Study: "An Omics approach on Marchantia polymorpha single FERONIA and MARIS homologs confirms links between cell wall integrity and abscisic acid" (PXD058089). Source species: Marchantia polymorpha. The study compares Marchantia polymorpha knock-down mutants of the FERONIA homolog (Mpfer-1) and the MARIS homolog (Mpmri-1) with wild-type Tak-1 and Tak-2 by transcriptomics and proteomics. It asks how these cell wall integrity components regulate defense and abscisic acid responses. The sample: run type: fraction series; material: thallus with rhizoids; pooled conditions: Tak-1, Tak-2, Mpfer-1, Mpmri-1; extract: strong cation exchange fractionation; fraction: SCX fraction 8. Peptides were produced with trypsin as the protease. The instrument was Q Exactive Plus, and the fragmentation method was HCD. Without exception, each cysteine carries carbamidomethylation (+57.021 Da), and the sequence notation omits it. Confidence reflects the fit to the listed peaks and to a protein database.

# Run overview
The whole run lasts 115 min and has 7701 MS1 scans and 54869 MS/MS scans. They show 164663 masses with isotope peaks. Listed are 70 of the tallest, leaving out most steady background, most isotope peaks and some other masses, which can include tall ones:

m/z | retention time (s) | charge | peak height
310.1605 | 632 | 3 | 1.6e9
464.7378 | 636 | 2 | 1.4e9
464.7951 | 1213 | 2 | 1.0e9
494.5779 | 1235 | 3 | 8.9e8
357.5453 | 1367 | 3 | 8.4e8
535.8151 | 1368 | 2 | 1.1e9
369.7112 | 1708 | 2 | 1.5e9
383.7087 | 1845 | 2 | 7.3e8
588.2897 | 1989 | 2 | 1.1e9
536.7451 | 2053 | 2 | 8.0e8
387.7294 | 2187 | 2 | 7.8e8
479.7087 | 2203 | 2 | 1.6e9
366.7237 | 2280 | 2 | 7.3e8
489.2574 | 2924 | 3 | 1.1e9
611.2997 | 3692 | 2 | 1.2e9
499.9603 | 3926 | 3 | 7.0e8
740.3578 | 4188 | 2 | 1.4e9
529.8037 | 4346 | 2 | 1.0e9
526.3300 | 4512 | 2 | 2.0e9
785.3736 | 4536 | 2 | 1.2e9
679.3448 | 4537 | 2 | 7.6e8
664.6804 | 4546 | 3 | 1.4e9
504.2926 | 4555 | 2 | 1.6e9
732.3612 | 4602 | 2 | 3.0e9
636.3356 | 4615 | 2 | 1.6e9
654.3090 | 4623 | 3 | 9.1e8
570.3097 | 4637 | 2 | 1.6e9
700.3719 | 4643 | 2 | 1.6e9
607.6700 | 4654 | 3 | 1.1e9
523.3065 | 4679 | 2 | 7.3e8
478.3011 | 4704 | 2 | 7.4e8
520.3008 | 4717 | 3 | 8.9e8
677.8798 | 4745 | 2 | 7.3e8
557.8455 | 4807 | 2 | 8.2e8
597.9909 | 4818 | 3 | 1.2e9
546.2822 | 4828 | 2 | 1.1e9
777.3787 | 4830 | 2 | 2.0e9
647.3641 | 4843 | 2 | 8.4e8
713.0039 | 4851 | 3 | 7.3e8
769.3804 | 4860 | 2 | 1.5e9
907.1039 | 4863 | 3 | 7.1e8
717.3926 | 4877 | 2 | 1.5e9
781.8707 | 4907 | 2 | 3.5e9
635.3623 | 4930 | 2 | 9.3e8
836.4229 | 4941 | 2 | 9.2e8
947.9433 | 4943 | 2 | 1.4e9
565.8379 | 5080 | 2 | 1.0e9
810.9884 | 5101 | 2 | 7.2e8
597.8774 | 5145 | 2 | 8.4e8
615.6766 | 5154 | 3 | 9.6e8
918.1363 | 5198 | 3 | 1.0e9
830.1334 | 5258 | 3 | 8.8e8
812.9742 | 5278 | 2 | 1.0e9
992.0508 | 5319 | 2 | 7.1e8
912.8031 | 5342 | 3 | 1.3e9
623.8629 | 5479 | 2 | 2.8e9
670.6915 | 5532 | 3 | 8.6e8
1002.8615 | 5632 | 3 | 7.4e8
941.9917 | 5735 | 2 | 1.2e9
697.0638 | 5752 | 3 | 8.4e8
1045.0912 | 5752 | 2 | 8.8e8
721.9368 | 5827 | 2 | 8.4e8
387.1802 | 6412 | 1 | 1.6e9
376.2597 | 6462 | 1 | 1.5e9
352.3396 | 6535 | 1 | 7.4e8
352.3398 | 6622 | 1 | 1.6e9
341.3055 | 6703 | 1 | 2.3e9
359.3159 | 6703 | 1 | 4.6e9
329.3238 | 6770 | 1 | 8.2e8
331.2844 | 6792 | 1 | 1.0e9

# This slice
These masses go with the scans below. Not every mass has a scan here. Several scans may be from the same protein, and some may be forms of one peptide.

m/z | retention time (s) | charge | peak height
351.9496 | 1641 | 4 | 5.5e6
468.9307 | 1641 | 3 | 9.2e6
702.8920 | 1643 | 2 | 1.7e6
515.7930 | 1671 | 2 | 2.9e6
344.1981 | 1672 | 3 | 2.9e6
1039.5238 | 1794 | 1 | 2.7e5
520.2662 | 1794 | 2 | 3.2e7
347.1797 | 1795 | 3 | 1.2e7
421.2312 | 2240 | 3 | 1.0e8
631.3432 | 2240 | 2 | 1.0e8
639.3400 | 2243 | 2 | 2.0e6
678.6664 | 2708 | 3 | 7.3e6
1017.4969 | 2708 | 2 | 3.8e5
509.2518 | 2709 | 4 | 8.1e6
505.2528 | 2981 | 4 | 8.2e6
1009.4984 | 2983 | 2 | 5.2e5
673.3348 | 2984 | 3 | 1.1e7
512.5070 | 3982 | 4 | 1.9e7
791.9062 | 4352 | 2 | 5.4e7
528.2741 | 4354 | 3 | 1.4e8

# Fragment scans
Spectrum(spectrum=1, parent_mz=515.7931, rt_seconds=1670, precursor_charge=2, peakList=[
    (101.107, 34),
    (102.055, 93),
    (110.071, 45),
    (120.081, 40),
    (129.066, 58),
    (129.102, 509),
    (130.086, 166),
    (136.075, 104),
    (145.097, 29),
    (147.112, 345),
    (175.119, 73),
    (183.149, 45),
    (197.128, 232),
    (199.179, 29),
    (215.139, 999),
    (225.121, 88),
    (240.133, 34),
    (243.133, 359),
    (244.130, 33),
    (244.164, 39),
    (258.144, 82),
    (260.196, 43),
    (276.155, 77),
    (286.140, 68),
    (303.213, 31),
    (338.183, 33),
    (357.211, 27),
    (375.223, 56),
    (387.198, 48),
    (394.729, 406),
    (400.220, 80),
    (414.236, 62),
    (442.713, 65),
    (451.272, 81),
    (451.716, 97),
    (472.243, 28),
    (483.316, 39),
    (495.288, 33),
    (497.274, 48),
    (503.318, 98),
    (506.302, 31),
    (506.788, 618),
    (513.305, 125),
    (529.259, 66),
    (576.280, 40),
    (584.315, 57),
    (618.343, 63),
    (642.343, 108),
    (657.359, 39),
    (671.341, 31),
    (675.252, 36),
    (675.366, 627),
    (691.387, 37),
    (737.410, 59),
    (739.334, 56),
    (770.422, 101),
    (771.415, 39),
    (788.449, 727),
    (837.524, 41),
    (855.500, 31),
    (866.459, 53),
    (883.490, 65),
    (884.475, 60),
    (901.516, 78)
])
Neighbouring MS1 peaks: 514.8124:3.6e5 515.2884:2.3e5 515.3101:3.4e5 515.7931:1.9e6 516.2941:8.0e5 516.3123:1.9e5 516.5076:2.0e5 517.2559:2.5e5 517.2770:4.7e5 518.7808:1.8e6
Labelled peaks:
147.112: y1 +K
276.155: y2 +E
375.223: y3 +V
503.318: y4 +K
618.343: y5 +D
675.366: y6 +G
338.183: y6^2+
788.449: y7 +L
394.729: y7^2+
451.272: y8^2+ +I
243.133: b2 +EI
884.475: b8
129.102: y1-H2O
130.086: y1-NH3
258.144: y2-H2O
357.211: y3-H2O
657.359: y6-H2O
225.121: b2-H2O
866.459: b8-H2O
102.055: a1
215.139: a2
506.788: parent-H2O^2+
244.130: internal DK
286.140: internal LGD
400.220: internal GDKV
414.236: internal LGDK
472.243: internal DKVE
101.107: imm(K)
What it could be:
  EILGDKVEK | almost certain, 99%

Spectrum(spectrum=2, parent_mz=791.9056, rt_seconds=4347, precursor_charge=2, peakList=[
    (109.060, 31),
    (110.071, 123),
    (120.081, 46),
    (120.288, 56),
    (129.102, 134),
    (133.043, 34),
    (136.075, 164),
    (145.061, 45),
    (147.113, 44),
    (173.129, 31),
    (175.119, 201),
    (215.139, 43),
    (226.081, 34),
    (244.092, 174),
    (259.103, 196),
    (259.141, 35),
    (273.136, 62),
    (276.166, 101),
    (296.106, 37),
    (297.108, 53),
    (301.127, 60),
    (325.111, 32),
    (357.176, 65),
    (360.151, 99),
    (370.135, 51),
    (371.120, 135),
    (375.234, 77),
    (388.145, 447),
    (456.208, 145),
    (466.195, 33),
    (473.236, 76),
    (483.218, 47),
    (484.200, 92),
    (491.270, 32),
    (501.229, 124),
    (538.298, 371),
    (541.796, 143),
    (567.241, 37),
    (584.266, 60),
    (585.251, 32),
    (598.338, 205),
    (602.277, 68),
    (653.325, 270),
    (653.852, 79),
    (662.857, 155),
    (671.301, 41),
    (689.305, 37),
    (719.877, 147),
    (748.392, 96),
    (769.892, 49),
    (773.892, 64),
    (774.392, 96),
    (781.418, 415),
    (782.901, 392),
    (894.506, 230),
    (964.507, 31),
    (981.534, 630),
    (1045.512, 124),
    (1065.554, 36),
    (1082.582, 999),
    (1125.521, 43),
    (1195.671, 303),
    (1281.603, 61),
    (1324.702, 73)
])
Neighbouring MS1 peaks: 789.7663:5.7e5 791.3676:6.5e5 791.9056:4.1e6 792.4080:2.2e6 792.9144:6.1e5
Labelled peaks:
175.119: y1 +R
276.166: y2 +T
375.234: y3 +V
538.298: y4 +Y
653.325: y5 +D
781.418: y6 +K
894.506: y7 +L
981.534: y8 +S
491.270: y8^2+
1082.582: y9 +T
541.796: y9^2+
1195.671: y10 +L
598.338: y10^2+
1324.702: y11 +E
662.857: y11^2+
719.877: y12^2+ +N
748.392: y13^2+ +G
145.061: b2 +SG
259.103: b3 +N
388.145: b4 +E
501.229: b5 +L
602.277: b6 +T
689.305: b7 +S
1045.512: b10 +LKD
259.141: y2-NH3
964.507: y8-NH3
1065.554: y9-NH3
653.852: y11-H2O^2+
370.135: b4-H2O
371.120: b4-NH3
483.218: b5-H2O
484.200: b5-NH3
584.266: b6-H2O
585.251: b6-NH3
671.301: b7-H2O
360.151: a4
473.236: a5
782.901: parent-H2O^2+
215.139: internal LT
226.081: internal NE-H2O
244.092: internal NE
357.176: internal NEL
136.075: imm(Y)
What it could be:
  SGNELTSLKDYVTR | almost certain, 99%

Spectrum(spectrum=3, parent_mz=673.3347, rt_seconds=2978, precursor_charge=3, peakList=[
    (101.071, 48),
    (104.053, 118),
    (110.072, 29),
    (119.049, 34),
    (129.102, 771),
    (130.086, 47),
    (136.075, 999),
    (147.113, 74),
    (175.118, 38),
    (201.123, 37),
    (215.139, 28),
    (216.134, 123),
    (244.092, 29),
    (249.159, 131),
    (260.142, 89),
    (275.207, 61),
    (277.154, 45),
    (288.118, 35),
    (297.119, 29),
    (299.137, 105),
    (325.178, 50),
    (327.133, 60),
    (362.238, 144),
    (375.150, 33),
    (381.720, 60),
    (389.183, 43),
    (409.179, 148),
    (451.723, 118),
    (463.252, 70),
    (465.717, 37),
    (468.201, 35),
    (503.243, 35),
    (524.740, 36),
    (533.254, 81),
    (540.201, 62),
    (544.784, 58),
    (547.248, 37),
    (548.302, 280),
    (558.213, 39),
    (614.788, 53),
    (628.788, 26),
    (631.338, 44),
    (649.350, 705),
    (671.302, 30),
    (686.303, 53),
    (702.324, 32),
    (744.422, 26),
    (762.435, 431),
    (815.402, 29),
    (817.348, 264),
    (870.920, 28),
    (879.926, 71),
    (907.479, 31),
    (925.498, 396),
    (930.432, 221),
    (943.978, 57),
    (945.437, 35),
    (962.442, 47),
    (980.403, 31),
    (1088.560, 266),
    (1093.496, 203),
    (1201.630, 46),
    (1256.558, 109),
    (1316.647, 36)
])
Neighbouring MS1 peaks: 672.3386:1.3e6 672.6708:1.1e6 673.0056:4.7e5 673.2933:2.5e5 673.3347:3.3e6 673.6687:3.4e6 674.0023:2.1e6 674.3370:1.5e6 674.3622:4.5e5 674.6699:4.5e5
Labelled peaks:
147.113: y1 +K
275.207: y2 +K
362.238: y3 +S
548.302: y5 +GE
649.350: y6 +T
325.178: y6^2+
762.435: y7 +I
381.720: y7^2+
925.498: y8 +Y
463.252: y8^2+
1088.560: y9 +Y
544.784: y9^2+
815.402: y14^2+
879.926: y15^2+ +E
943.978: y16^2+ +K
260.142: b2 +MK
389.183: b3 +E
702.324: b6 +GQQ
817.348: b7 +D
409.179: b7^2+
930.432: b8 +I
465.717: b8^2+
1093.496: b9 +Y
547.248: b9^2+
1256.558: b10 +Y
628.788: b10^2+
129.102: y1-H2O
130.086: y1-NH3
631.338: y6-H2O
744.422: y7-H2O
907.479: y8-H2O
870.920: y15-H2O^2+
215.139: internal IT
216.134: internal SK
244.092: internal QD
249.159: internal IY-CO
277.154: internal IY
288.118: internal TGE
299.137: internal YY-CO
327.133: internal YY
375.150: internal TGES
101.071: imm(Q)
104.053: imm(M)
136.075: imm(Y)
What it could be:
  MKEGQQDIYYITGESKK | almost certain, 99%

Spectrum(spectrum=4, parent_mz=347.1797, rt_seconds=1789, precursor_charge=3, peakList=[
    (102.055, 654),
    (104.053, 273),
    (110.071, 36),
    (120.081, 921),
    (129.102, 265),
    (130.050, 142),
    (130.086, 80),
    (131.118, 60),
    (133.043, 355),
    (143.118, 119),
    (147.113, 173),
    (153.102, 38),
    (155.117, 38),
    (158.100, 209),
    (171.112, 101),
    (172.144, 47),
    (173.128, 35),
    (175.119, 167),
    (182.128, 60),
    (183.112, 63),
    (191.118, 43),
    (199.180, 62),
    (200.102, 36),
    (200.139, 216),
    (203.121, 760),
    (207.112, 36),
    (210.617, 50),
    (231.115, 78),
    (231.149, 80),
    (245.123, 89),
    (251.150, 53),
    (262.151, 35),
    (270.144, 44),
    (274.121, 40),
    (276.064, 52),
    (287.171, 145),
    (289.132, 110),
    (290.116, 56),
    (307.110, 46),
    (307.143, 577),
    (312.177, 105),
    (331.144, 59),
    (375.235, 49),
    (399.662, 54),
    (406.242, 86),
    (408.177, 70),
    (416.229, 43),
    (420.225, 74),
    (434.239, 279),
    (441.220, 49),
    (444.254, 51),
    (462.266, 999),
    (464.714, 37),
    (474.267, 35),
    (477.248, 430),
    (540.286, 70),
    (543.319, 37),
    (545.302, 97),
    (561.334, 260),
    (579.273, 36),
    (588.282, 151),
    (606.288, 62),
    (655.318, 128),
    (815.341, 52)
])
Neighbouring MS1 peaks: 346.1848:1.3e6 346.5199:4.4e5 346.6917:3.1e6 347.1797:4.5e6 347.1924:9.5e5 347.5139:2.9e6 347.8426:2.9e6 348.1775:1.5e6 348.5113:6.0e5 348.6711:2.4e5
Labelled peaks:
147.113: y1 +K
307.143: y2 +C
420.225: y3 +L
210.617: y3^2+
477.248: y4 +G
606.288: y5 +E
200.139: b2 +KA
287.171: b3 +S
434.239: b4 +F
129.102: y1-H2O
130.086: y1-NH3
289.132: y2-H2O
290.116: y2-NH3
588.282: y5-H2O
182.128: b2-H2O
183.112: b2-NH3
270.144: b3-NH3
416.229: b4-H2O
172.144: a2
406.242: a4
331.144: internal GLC
102.055: imm(E)
120.081: imm(F)
133.043: imm(C(cam))
What it could be:
  KASFEGLCK | almost certain, 99%
Looks chimeric with: LLCDVEHR (3+, m/z 347.84): y1 175.119, y2 312.177, y3 441.220, y4 540.286, y5 655.318, y6 815.341

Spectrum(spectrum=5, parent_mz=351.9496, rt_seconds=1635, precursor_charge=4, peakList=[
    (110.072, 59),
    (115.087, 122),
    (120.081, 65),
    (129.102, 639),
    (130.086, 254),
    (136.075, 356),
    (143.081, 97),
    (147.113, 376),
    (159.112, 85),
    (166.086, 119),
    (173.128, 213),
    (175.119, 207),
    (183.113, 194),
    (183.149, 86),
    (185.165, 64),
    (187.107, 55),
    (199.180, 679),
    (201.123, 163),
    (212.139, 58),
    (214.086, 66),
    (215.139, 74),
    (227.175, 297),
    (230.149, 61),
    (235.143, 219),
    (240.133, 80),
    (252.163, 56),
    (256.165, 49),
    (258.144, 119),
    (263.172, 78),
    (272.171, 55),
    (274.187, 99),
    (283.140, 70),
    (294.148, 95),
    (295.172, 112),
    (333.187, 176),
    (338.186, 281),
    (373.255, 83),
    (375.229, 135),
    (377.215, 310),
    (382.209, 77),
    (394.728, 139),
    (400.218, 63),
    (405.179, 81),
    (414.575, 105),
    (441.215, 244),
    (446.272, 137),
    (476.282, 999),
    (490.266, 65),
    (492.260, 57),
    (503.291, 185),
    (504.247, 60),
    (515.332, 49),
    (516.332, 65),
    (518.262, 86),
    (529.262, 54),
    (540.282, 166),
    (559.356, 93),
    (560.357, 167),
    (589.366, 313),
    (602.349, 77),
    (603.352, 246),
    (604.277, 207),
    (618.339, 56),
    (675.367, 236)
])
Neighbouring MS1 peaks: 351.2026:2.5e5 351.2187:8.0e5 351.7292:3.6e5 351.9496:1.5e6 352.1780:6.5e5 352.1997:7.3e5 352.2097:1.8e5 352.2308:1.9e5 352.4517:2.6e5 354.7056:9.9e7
Relative to scan 1, the neutral mass is about 374.20 Da heavier. The peaks in common include that scan's y1, y5, y6, y6^2+ and y7^2+.
Labelled peaks:
147.113: y1 +K
252.163: y4^2+ +KVE
618.339: y5 +D
675.367: y6 +G
338.186: y6^2+
394.728: y7^2+ +L
504.247: b4
377.215: b10^3+
129.102: y1-H2O
130.086: y1-NH3
258.144: y2-H2O
183.113: b2-CH4SO
What it could be:
  VM[Oxidation]KEILGDKVEK | almost certain, 99%

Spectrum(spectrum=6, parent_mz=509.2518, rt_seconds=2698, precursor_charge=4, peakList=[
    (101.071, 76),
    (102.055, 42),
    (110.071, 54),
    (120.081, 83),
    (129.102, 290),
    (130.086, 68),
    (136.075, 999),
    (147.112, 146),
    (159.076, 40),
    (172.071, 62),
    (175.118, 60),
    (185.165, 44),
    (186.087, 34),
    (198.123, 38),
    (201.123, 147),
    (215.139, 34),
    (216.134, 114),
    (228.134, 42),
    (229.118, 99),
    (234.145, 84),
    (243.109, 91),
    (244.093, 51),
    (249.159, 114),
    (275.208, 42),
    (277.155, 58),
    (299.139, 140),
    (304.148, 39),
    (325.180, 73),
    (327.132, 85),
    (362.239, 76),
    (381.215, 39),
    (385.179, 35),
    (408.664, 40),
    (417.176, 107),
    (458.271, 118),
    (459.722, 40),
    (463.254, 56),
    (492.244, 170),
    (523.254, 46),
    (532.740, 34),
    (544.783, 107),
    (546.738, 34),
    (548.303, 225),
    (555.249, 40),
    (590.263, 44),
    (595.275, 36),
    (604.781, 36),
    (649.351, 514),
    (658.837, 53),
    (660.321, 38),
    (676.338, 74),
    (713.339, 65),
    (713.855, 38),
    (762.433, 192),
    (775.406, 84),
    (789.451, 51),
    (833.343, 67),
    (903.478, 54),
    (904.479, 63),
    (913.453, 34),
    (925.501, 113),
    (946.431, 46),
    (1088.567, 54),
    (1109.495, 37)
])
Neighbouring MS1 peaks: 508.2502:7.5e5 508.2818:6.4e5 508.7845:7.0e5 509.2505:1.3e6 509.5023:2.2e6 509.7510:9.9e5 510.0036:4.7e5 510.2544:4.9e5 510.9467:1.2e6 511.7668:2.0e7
Relative to scan 3, the neutral mass is about 16.00 Da heavier. Recurring here: that scan's y5, y6, y6^2+, y7, y8, y8^2+, y9 and y9^2+. Moved by the same mass, divided by the ion's charge: that scan's b7 to 833.343, b7^2+ to 417.176, b8 to 946.431, b9 to 1109.495, b9^2+ to 555.249.
Labelled peaks:
147.112: y1 +K
275.208: y2 +K
362.239: y3 +S
548.303: y5 +GE
649.351: y6 +T
325.180: y6^2+
762.433: y7 +I
925.501: y8 +Y
463.254: y8^2+
1088.567: y9 +Y
544.783: y9^2+
658.837: y11^2+ +DI
590.263: b5
833.343: b7 +QD
417.176: b7^2+
946.431: b8 +I
1109.495: b9 +Y
555.249: b9^2+
129.102: y1-H2O
130.086: y1-NH3
713.855: y12-H2O^2+
408.664: b7-NH3^2+
546.738: b9-NH3^2+
159.076: internal TG
186.087: internal GQ
198.123: internal SK-H2O
201.123: internal DI-CO
215.139: internal IT
216.134: internal SK
229.118: internal DI
244.093: internal QD
249.159: internal IY-CO
277.155: internal IY
299.139: internal YY-CO
327.132: internal YY
101.071: imm(Q)
102.055: imm(E)
136.075: imm(Y)
What it could be:
  M[Oxidation]KEGQQDIYYITGESKK | almost certain, 99%

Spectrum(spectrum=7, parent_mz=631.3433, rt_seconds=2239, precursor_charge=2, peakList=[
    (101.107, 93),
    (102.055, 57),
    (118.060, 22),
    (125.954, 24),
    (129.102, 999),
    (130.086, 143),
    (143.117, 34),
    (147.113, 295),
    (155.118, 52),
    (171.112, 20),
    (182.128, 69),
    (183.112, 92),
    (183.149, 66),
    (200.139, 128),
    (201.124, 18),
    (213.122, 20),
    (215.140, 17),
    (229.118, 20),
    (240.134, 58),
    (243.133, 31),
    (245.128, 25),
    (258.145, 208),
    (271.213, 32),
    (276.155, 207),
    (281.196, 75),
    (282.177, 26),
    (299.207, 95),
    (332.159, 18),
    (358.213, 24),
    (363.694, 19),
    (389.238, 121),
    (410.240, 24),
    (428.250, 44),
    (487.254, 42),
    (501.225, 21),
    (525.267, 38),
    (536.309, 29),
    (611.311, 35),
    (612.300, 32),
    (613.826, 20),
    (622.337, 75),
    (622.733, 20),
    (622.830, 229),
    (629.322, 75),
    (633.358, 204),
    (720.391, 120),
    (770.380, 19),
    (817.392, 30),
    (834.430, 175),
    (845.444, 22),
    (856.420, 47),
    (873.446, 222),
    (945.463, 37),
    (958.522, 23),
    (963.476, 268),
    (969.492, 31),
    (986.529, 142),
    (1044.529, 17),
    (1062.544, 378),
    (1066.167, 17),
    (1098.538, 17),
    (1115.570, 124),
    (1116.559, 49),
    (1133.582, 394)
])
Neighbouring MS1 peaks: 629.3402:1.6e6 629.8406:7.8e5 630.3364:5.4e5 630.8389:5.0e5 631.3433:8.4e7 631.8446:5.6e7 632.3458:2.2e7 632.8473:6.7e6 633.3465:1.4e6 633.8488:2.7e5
Labelled peaks:
147.113: y1 +K
276.155: y2 +E
389.238: y3 +L
536.309: y4 +F
633.358: y5 +P
720.391: y6 +S
834.430: y7 +N
963.476: y8 +E
1062.544: y9 +V
1133.582: y10 +A
200.139: b2 +KA
299.207: b3 +V
428.250: b4 +E
629.322: b6 +NS
363.694: b7^2+ +P
873.446: b8 +F
986.529: b9 +L
1115.570: b10 +E
129.102: y1-H2O
130.086: y1-NH3
258.145: y2-H2O
945.463: y8-H2O
1044.529: y9-H2O
1116.559: y10-NH3
182.128: b2-H2O
183.112: b2-NH3
281.196: b3-H2O
282.177: b3-NH3
410.240: b4-H2O
525.267: b5-NH3
611.311: b6-H2O
612.300: b6-NH3
856.420: b8-NH3
1098.538: b10-NH3
101.107: a1
271.213: a3
622.337: parent-H2O^2+
622.830: parent-NH3^2+
143.117: internal AV-CO
171.112: internal AV
201.124: internal VE-CO
215.140: internal LE-CO
229.118: internal VE
243.133: internal LE
245.128: internal PF
332.159: internal SPF
358.213: internal PFL
487.254: internal PFLE
102.055: imm(E)
What it could be:
  KAVENSPFLEK | almost certain, 99%

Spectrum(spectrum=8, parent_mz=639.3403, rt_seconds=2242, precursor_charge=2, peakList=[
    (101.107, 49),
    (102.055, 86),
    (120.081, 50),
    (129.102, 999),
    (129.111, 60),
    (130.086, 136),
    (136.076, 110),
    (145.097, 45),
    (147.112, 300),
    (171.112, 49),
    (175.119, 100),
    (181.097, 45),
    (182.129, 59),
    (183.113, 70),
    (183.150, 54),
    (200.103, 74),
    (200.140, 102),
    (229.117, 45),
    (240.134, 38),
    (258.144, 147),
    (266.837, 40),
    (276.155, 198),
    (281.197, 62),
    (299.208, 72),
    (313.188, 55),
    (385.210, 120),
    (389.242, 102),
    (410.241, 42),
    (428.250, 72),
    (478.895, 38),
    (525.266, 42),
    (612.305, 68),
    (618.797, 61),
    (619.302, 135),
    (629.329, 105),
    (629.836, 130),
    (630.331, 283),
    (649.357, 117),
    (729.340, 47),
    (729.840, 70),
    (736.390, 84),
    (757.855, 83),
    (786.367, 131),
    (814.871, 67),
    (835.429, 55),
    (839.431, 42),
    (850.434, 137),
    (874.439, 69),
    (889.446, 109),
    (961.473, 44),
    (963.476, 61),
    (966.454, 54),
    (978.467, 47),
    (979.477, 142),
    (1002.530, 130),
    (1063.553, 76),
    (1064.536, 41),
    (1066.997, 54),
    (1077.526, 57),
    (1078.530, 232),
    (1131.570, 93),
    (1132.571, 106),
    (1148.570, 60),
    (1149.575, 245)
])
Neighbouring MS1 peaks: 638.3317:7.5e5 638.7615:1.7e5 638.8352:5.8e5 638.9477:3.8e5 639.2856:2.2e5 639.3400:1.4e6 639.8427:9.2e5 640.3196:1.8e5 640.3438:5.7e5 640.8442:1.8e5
Compared with scan 7, the neutral mass is about 15.99 Da heavier. Shared peaks include scan 7's b2, b3, b4, b6, y1, y2 and y3. Shifted by that mass: scan 7's b8 to 889.446, b9 to 1002.530, b10 to 1131.570, y5 to 649.357, y6 to 736.390.
Labelled peaks:
147.112: y1 +K
276.155: y2 +E
389.242: y3 +L
649.357: y5 +P[Oxidation]F
736.390: y6 +S
850.434: y7 +N
979.477: y8 +E
1078.530: y9 +V
1149.575: y10 +A
200.140: b2 +KA
299.208: b3 +V
428.250: b4 +E
629.329: b6 +NS
889.446: b8 +P[Oxidation]F
1002.530: b9 +L
1131.570: b10 +E
129.102: y1-H2O
130.086: y1-NH3
258.144: y2-H2O
961.473: y8-H2O
1132.571: y10-NH3
182.129: b2-H2O
183.113: b2-NH3
281.197: b3-H2O
410.241: b4-H2O
525.266: b5-NH3
612.305: b6-NH3
101.107: a1
630.331: parent-H2O^2+
171.112: internal AV
229.117: internal VE
102.055: imm(E)
120.081: imm(F)
What it could be:
  KAVENSP[Oxidation]FLEK | more likely than not, 75%

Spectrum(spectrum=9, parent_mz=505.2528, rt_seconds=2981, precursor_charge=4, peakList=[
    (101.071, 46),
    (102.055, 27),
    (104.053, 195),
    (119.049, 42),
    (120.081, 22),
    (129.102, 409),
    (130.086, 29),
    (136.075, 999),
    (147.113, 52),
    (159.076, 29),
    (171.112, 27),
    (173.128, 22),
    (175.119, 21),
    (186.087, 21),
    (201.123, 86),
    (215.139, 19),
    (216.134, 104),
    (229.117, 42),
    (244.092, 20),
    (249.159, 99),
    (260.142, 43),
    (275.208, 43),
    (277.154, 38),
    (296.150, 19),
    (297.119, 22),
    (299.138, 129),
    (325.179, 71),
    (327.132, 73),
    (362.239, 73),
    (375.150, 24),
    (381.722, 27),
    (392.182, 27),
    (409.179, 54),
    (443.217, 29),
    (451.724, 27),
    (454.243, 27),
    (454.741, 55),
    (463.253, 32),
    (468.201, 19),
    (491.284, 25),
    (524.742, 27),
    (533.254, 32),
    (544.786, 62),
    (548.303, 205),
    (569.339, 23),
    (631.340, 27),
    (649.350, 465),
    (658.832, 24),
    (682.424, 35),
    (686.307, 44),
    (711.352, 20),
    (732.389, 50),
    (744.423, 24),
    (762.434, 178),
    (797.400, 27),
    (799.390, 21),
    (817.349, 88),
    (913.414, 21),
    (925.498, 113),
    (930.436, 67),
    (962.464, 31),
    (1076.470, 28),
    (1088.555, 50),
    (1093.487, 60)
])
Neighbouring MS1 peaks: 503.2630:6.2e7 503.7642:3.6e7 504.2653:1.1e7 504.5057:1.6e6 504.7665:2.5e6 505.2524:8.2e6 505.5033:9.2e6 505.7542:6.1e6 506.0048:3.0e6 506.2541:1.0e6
Same neutral mass as scan 3, at another charge and at about the same time. The peaks in common include scan 3's y6, y6^2+, y7, y7^2+, y8, y8^2+, y9 and y9^2+.
Labelled peaks:
147.113: y1 +K
275.208: y2 +K
362.239: y3 +S
491.284: y4 +E
548.303: y5 +G
649.350: y6 +T
325.179: y6^2+
762.434: y7 +I
381.722: y7^2+
925.498: y8 +Y
463.253: y8^2+
1088.555: y9 +Y
544.786: y9^2+
260.142: b2 +MK
817.349: b7
409.179: b7^2+
930.436: b8 +I
1093.487: b9 +Y
129.102: y1-H2O
130.086: y1-NH3
631.340: y6-H2O
744.423: y7-H2O
454.243: y8-H2O^2+
454.741: y8-NH3^2+
913.414: b8-NH3
1076.470: b9-NH3
159.076: internal TG
186.087: internal GQ
201.123: internal DI-CO
215.139: internal IT
216.134: internal SK
229.117: internal DI
244.092: internal QD
249.159: internal IY-CO
277.154: internal IY
299.138: internal YY-CO
327.132: internal YY
375.150: internal TGES
392.182: internal DIY
101.071: imm(Q)
102.055: imm(E)
104.053: imm(M)
136.075: imm(Y)
What it could be:
  MKEGQQDIYYITGESKK | almost certain, 99%

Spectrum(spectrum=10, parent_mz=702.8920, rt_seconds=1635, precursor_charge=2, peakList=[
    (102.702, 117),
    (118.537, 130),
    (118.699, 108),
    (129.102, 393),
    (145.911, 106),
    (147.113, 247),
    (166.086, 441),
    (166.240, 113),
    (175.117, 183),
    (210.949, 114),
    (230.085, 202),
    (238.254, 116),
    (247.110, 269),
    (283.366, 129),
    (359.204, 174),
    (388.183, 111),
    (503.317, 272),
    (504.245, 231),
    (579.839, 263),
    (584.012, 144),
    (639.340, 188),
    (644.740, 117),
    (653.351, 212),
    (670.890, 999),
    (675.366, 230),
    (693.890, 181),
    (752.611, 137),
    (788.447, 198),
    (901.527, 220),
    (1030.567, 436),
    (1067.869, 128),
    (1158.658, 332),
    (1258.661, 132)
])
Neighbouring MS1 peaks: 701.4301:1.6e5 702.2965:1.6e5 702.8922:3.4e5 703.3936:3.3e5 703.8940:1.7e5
The same neutral mass as scan 5, in a different charge state and at about the same time. Shared peaks include that scan's b4, y1 and y6.
Labelled peaks:
147.113: y1 +K
503.317: y4 +KVE
675.366: y6 +GD
788.447: y7 +L
901.527: y8 +I
1158.658: y10 +KE
579.839: y10^2+
653.351: y11^2+ +M[Oxidation]
247.110: b2 +VM[Oxidation]
504.245: b4 +KE
1030.567: b9
1258.661: b11 +VE
129.102: y1-H2O
670.890: parent-CH4SO^2+
693.890: parent-H2O^2+
What it could be:
  VM[Oxidation]KEILGDKVEK | almost certain, 99%

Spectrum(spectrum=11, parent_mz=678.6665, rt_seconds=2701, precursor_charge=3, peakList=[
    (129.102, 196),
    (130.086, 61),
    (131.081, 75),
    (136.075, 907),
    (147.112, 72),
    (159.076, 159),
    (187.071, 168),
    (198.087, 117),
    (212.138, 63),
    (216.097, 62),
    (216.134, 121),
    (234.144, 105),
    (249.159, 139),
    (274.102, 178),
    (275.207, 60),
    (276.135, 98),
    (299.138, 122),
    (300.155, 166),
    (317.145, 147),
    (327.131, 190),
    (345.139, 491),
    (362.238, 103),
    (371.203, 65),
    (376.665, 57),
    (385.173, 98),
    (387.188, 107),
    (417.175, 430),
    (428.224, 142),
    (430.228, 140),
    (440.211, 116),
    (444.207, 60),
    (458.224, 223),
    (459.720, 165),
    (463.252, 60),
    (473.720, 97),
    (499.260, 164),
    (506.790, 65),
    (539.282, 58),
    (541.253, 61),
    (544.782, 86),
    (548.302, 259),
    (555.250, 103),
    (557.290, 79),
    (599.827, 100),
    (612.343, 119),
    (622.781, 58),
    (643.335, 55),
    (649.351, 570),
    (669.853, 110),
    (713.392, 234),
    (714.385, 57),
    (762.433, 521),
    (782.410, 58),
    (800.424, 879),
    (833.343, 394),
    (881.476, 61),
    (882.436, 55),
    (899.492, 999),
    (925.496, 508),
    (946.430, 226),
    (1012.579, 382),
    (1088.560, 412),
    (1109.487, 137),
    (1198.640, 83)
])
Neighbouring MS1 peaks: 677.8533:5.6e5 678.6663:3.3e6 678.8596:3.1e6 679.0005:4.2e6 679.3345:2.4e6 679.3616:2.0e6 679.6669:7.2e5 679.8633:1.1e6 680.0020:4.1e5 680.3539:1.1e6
Same neutral mass as scan 6, in a different charge state and at about the same time. The peaks in common include that scan's y3, y5, y6, y7, y8, y8^2+, y9 and y9^2+.
Labelled peaks:
147.112: y1 +K
275.207: y2 +K
362.238: y3 +S
548.302: y5 +GE
649.351: y6 +T
762.433: y7 +I
925.496: y8 +Y
463.252: y8^2+
1088.560: y9 +Y
544.782: y9^2+
276.135: b2 +M[Oxidation]K
833.343: b7
417.175: b7^2+
946.430: b8 +I
473.720: b8^2+
1109.487: b9 +Y
555.250: b9^2+
129.102: y1-H2O
130.086: y1-NH3
212.138: b2-CH4SO
131.081: internal TG-CO
159.076: internal TG
187.071: internal EG
216.134: internal SK
274.102: internal GES
299.138: internal YY-CO
327.131: internal YY
136.075: imm(Y)
What it could be:
  M[Oxidation]KEGQQDIYYITGESKK | almost certain, 99%

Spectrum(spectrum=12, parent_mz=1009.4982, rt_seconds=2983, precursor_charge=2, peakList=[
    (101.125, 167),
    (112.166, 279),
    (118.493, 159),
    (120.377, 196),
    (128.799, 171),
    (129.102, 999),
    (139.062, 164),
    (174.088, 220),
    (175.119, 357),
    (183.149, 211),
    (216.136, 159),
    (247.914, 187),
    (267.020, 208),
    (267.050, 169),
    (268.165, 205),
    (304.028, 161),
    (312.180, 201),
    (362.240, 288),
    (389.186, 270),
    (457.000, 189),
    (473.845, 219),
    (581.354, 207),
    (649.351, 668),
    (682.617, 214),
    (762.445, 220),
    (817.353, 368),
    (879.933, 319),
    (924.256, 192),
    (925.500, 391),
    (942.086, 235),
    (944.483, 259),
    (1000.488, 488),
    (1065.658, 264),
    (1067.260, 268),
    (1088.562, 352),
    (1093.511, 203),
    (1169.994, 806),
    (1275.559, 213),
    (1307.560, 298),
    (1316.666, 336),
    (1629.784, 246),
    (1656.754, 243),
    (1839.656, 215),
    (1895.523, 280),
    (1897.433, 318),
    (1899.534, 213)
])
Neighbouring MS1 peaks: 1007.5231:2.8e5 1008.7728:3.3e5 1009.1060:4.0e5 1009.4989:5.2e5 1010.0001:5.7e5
Same neutral mass as scan 9, at another charge and at about the same time. Shared peaks include scan 9's b7, b9, y3, y6, y7, y8 and y9.
Labelled peaks:
362.240: y3 +SKK
649.351: y6 +TGE
762.445: y7 +I
925.500: y8 +Y
1088.562: y9 +Y
1316.666: y11 +DI
879.933: y15^2+
389.186: b3 +MKE
817.353: b7
1093.511: b9 +IY
1656.754: b14
129.102: y1-H2O
1000.488: parent-H2O^2+
What it could be:
  MKEGQQDIYYITGESKK | almost certain, 98%

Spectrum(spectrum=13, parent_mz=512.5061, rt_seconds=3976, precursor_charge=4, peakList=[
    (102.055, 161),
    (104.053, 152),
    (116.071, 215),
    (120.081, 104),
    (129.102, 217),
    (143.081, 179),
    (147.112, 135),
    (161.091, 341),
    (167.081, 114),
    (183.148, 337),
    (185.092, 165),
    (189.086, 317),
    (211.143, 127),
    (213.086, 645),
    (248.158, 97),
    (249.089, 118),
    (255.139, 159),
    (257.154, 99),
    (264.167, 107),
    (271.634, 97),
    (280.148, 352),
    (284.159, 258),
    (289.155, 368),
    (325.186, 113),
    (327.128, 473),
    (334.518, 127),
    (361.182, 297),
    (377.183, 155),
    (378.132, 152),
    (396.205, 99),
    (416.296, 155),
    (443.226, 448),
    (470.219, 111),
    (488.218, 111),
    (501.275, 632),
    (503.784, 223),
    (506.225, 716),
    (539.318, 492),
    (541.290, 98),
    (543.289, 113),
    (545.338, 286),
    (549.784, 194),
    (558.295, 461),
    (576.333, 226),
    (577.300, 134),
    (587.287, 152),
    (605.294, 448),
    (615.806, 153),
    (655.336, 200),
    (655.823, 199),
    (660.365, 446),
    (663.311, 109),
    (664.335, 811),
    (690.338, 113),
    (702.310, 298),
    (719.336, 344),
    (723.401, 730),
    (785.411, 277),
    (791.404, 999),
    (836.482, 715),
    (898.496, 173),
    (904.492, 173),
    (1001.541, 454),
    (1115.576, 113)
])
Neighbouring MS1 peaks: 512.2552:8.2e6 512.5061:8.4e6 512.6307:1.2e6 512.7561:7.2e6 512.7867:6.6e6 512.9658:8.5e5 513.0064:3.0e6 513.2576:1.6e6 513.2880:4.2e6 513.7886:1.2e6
Labelled peaks:
147.112: y1 +K
416.296: y3 +LR
545.338: y4 +E
660.365: y5 +D
791.404: y6 +M
396.205: y6^2+
904.492: y7 +I
1001.541: y8 +P
501.275: y8^2+
334.518: y8^3+
1115.576: y9 +N
558.295: y9^2+
615.806: y10^2+ +D
664.335: y11^2+ +P
443.226: y11^3+
377.183: b3 +KTM[Oxidation]
506.225: b4 +E
605.294: b5 +V
719.336: b6 +N
129.102: y1-H2O
264.167: y4-H2O^2+
549.784: y9-NH3^2+
655.336: y11-H2O^2+
655.823: y11-NH3^2+
488.218: b4-H2O
587.287: b5-H2O
702.310: b6-NH3
577.300: a5
183.148: internal PI-CO
185.092: internal PD-CO
211.143: internal PI
213.086: internal PD
249.089: internal TM[Oxidation]
325.186: internal NPI
327.128: internal NPD
378.132: internal TM[Oxidation]E
102.055: imm(E)
104.053: imm(M)
What it could be:
  KTM[Oxidation]EVNPDNPIMDELRK isolated at M+1 | almost certain, 99%

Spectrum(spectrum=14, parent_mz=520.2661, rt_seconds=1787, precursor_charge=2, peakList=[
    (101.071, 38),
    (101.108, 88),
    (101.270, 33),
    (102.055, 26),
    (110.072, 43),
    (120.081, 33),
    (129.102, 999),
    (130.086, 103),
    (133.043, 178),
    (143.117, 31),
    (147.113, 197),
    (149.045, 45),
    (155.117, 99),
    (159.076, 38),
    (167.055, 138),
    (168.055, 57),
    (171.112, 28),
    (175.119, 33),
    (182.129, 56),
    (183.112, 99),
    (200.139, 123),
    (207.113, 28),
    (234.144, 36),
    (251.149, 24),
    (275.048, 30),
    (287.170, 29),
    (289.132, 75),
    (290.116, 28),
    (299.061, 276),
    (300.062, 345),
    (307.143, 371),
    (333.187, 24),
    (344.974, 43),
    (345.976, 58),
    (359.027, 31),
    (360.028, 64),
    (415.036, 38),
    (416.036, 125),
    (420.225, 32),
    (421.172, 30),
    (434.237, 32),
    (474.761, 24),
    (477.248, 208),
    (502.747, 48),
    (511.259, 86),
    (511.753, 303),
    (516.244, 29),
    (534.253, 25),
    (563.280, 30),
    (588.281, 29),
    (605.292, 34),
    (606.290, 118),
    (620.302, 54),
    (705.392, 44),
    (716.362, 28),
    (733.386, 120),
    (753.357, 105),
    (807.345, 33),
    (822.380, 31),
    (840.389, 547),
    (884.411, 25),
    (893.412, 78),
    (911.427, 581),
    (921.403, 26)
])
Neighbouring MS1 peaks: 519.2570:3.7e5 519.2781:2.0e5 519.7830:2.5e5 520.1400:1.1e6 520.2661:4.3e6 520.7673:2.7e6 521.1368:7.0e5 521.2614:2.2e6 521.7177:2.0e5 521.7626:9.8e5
The same neutral mass as scan 4, at another charge and at about the same time. The peaks in common include scan 4's b2, b3, b4, y1, y2, y3, y4 and y5.
Labelled peaks:
147.113: y1 +K
307.143: y2 +C
420.225: y3 +L
477.248: y4 +G
606.290: y5 +E
753.357: y6 +F
840.389: y7 +S
911.427: y8 +A
200.139: b2 +KA
287.170: b3 +S
434.237: b4 +F
563.280: b5 +E
620.302: b6 +G
733.386: b7 +L
893.412: b8 +C
129.102: y1-H2O
130.086: y1-NH3
289.132: y2-H2O
290.116: y2-NH3
588.281: y5-H2O
822.380: y7-H2O
182.129: b2-H2O
183.112: b2-NH3
716.362: b7-NH3
101.108: a1
705.392: a7
511.259: parent-H2O^2+
511.753: parent-NH3^2+
143.117: internal GL-CO
159.076: internal AS
171.112: internal GL
421.172: internal SFEG
102.055: imm(E)
120.081: imm(F)
133.043: imm(C(cam))
What it could be:
  KASFEGLCK | almost certain, 99%

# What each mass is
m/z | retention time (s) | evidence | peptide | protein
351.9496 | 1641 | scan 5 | VM[Oxidation]KEILGDKVEK | Histidine kinase/HSP90-like ATPase domain-containing protein (A0A176WK91)
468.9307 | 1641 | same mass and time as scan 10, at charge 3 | VM[Oxidation]KEILGDKVEK | Histidine kinase/HSP90-like ATPase domain-containing protein (A0A176WK91)
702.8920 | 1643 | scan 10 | VM[Oxidation]KEILGDKVEK | Histidine kinase/HSP90-like ATPase domain-containing protein (A0A176WK91)
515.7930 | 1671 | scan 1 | EILGDKVEK | Histidine kinase/HSP90-like ATPase domain-containing protein (A0A176WK91)
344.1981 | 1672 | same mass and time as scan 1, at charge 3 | EILGDKVEK | Histidine kinase/HSP90-like ATPase domain-containing protein (A0A176WK91)
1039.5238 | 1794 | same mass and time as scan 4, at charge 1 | KASFEGLCK | Histidine kinase/HSP90-like ATPase domain-containing protein (A0A176WK91)
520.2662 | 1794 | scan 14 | KASFEGLCK | Histidine kinase/HSP90-like ATPase domain-containing protein (A0A176WK91)
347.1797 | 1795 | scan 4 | KASFEGLCK | Histidine kinase/HSP90-like ATPase domain-containing protein (A0A176WK91)
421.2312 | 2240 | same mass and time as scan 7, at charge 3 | KAVENSPFLEK | Histidine kinase/HSP90-like ATPase domain-containing protein (A0A176WK91)
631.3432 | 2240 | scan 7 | KAVENSPFLEK | Histidine kinase/HSP90-like ATPase domain-containing protein (A0A176WK91)
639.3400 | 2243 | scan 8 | KAVENSP[Oxidation]FLEK (uncertain) | Histidine kinase/HSP90-like ATPase domain-containing protein (A0A176WK91), if the peptide is right
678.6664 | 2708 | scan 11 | M[Oxidation]KEGQQDIYYITGESKK | Histidine kinase/HSP90-like ATPase domain-containing protein (A0A176WK91)
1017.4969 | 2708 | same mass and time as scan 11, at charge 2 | M[Oxidation]KEGQQDIYYITGESKK | Histidine kinase/HSP90-like ATPase domain-containing protein (A0A176WK91)
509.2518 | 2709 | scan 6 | M[Oxidation]KEGQQDIYYITGESKK | Histidine kinase/HSP90-like ATPase domain-containing protein (A0A176WK91)
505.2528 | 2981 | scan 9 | MKEGQQDIYYITGESKK | Histidine kinase/HSP90-like ATPase domain-containing protein (A0A176WK91)
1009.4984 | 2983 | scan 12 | MKEGQQDIYYITGESKK | Histidine kinase/HSP90-like ATPase domain-containing protein (A0A176WK91)
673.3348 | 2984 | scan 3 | MKEGQQDIYYITGESKK | Histidine kinase/HSP90-like ATPase domain-containing protein (A0A176WK91)
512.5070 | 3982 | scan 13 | KTM[Oxidation]EVNPDNPIMDELRK isolated at M+1 | Histidine kinase/HSP90-like ATPase domain-containing protein (A0A176WK91)
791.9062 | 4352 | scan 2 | SGNELTSLKDYVTR | Histidine kinase/HSP90-like ATPase domain-containing protein (A0A176WK91)
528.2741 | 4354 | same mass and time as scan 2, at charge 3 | SGNELTSLKDYVTR | Histidine kinase/HSP90-like ATPase domain-containing protein (A0A176WK91)

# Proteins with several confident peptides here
- Scans 1, 2, 3, 4, 5, 6, 7, 9, 10, 11, 12, 13 and 14: 7 peptides of Histidine kinase/HSP90-like ATPase domain-containing protein (AXG93_4689s1050, A0A176WK91). These scans cover residues 445-485, 540-560 and 607-623 of its 703 residues. Scan 8 may belong here too.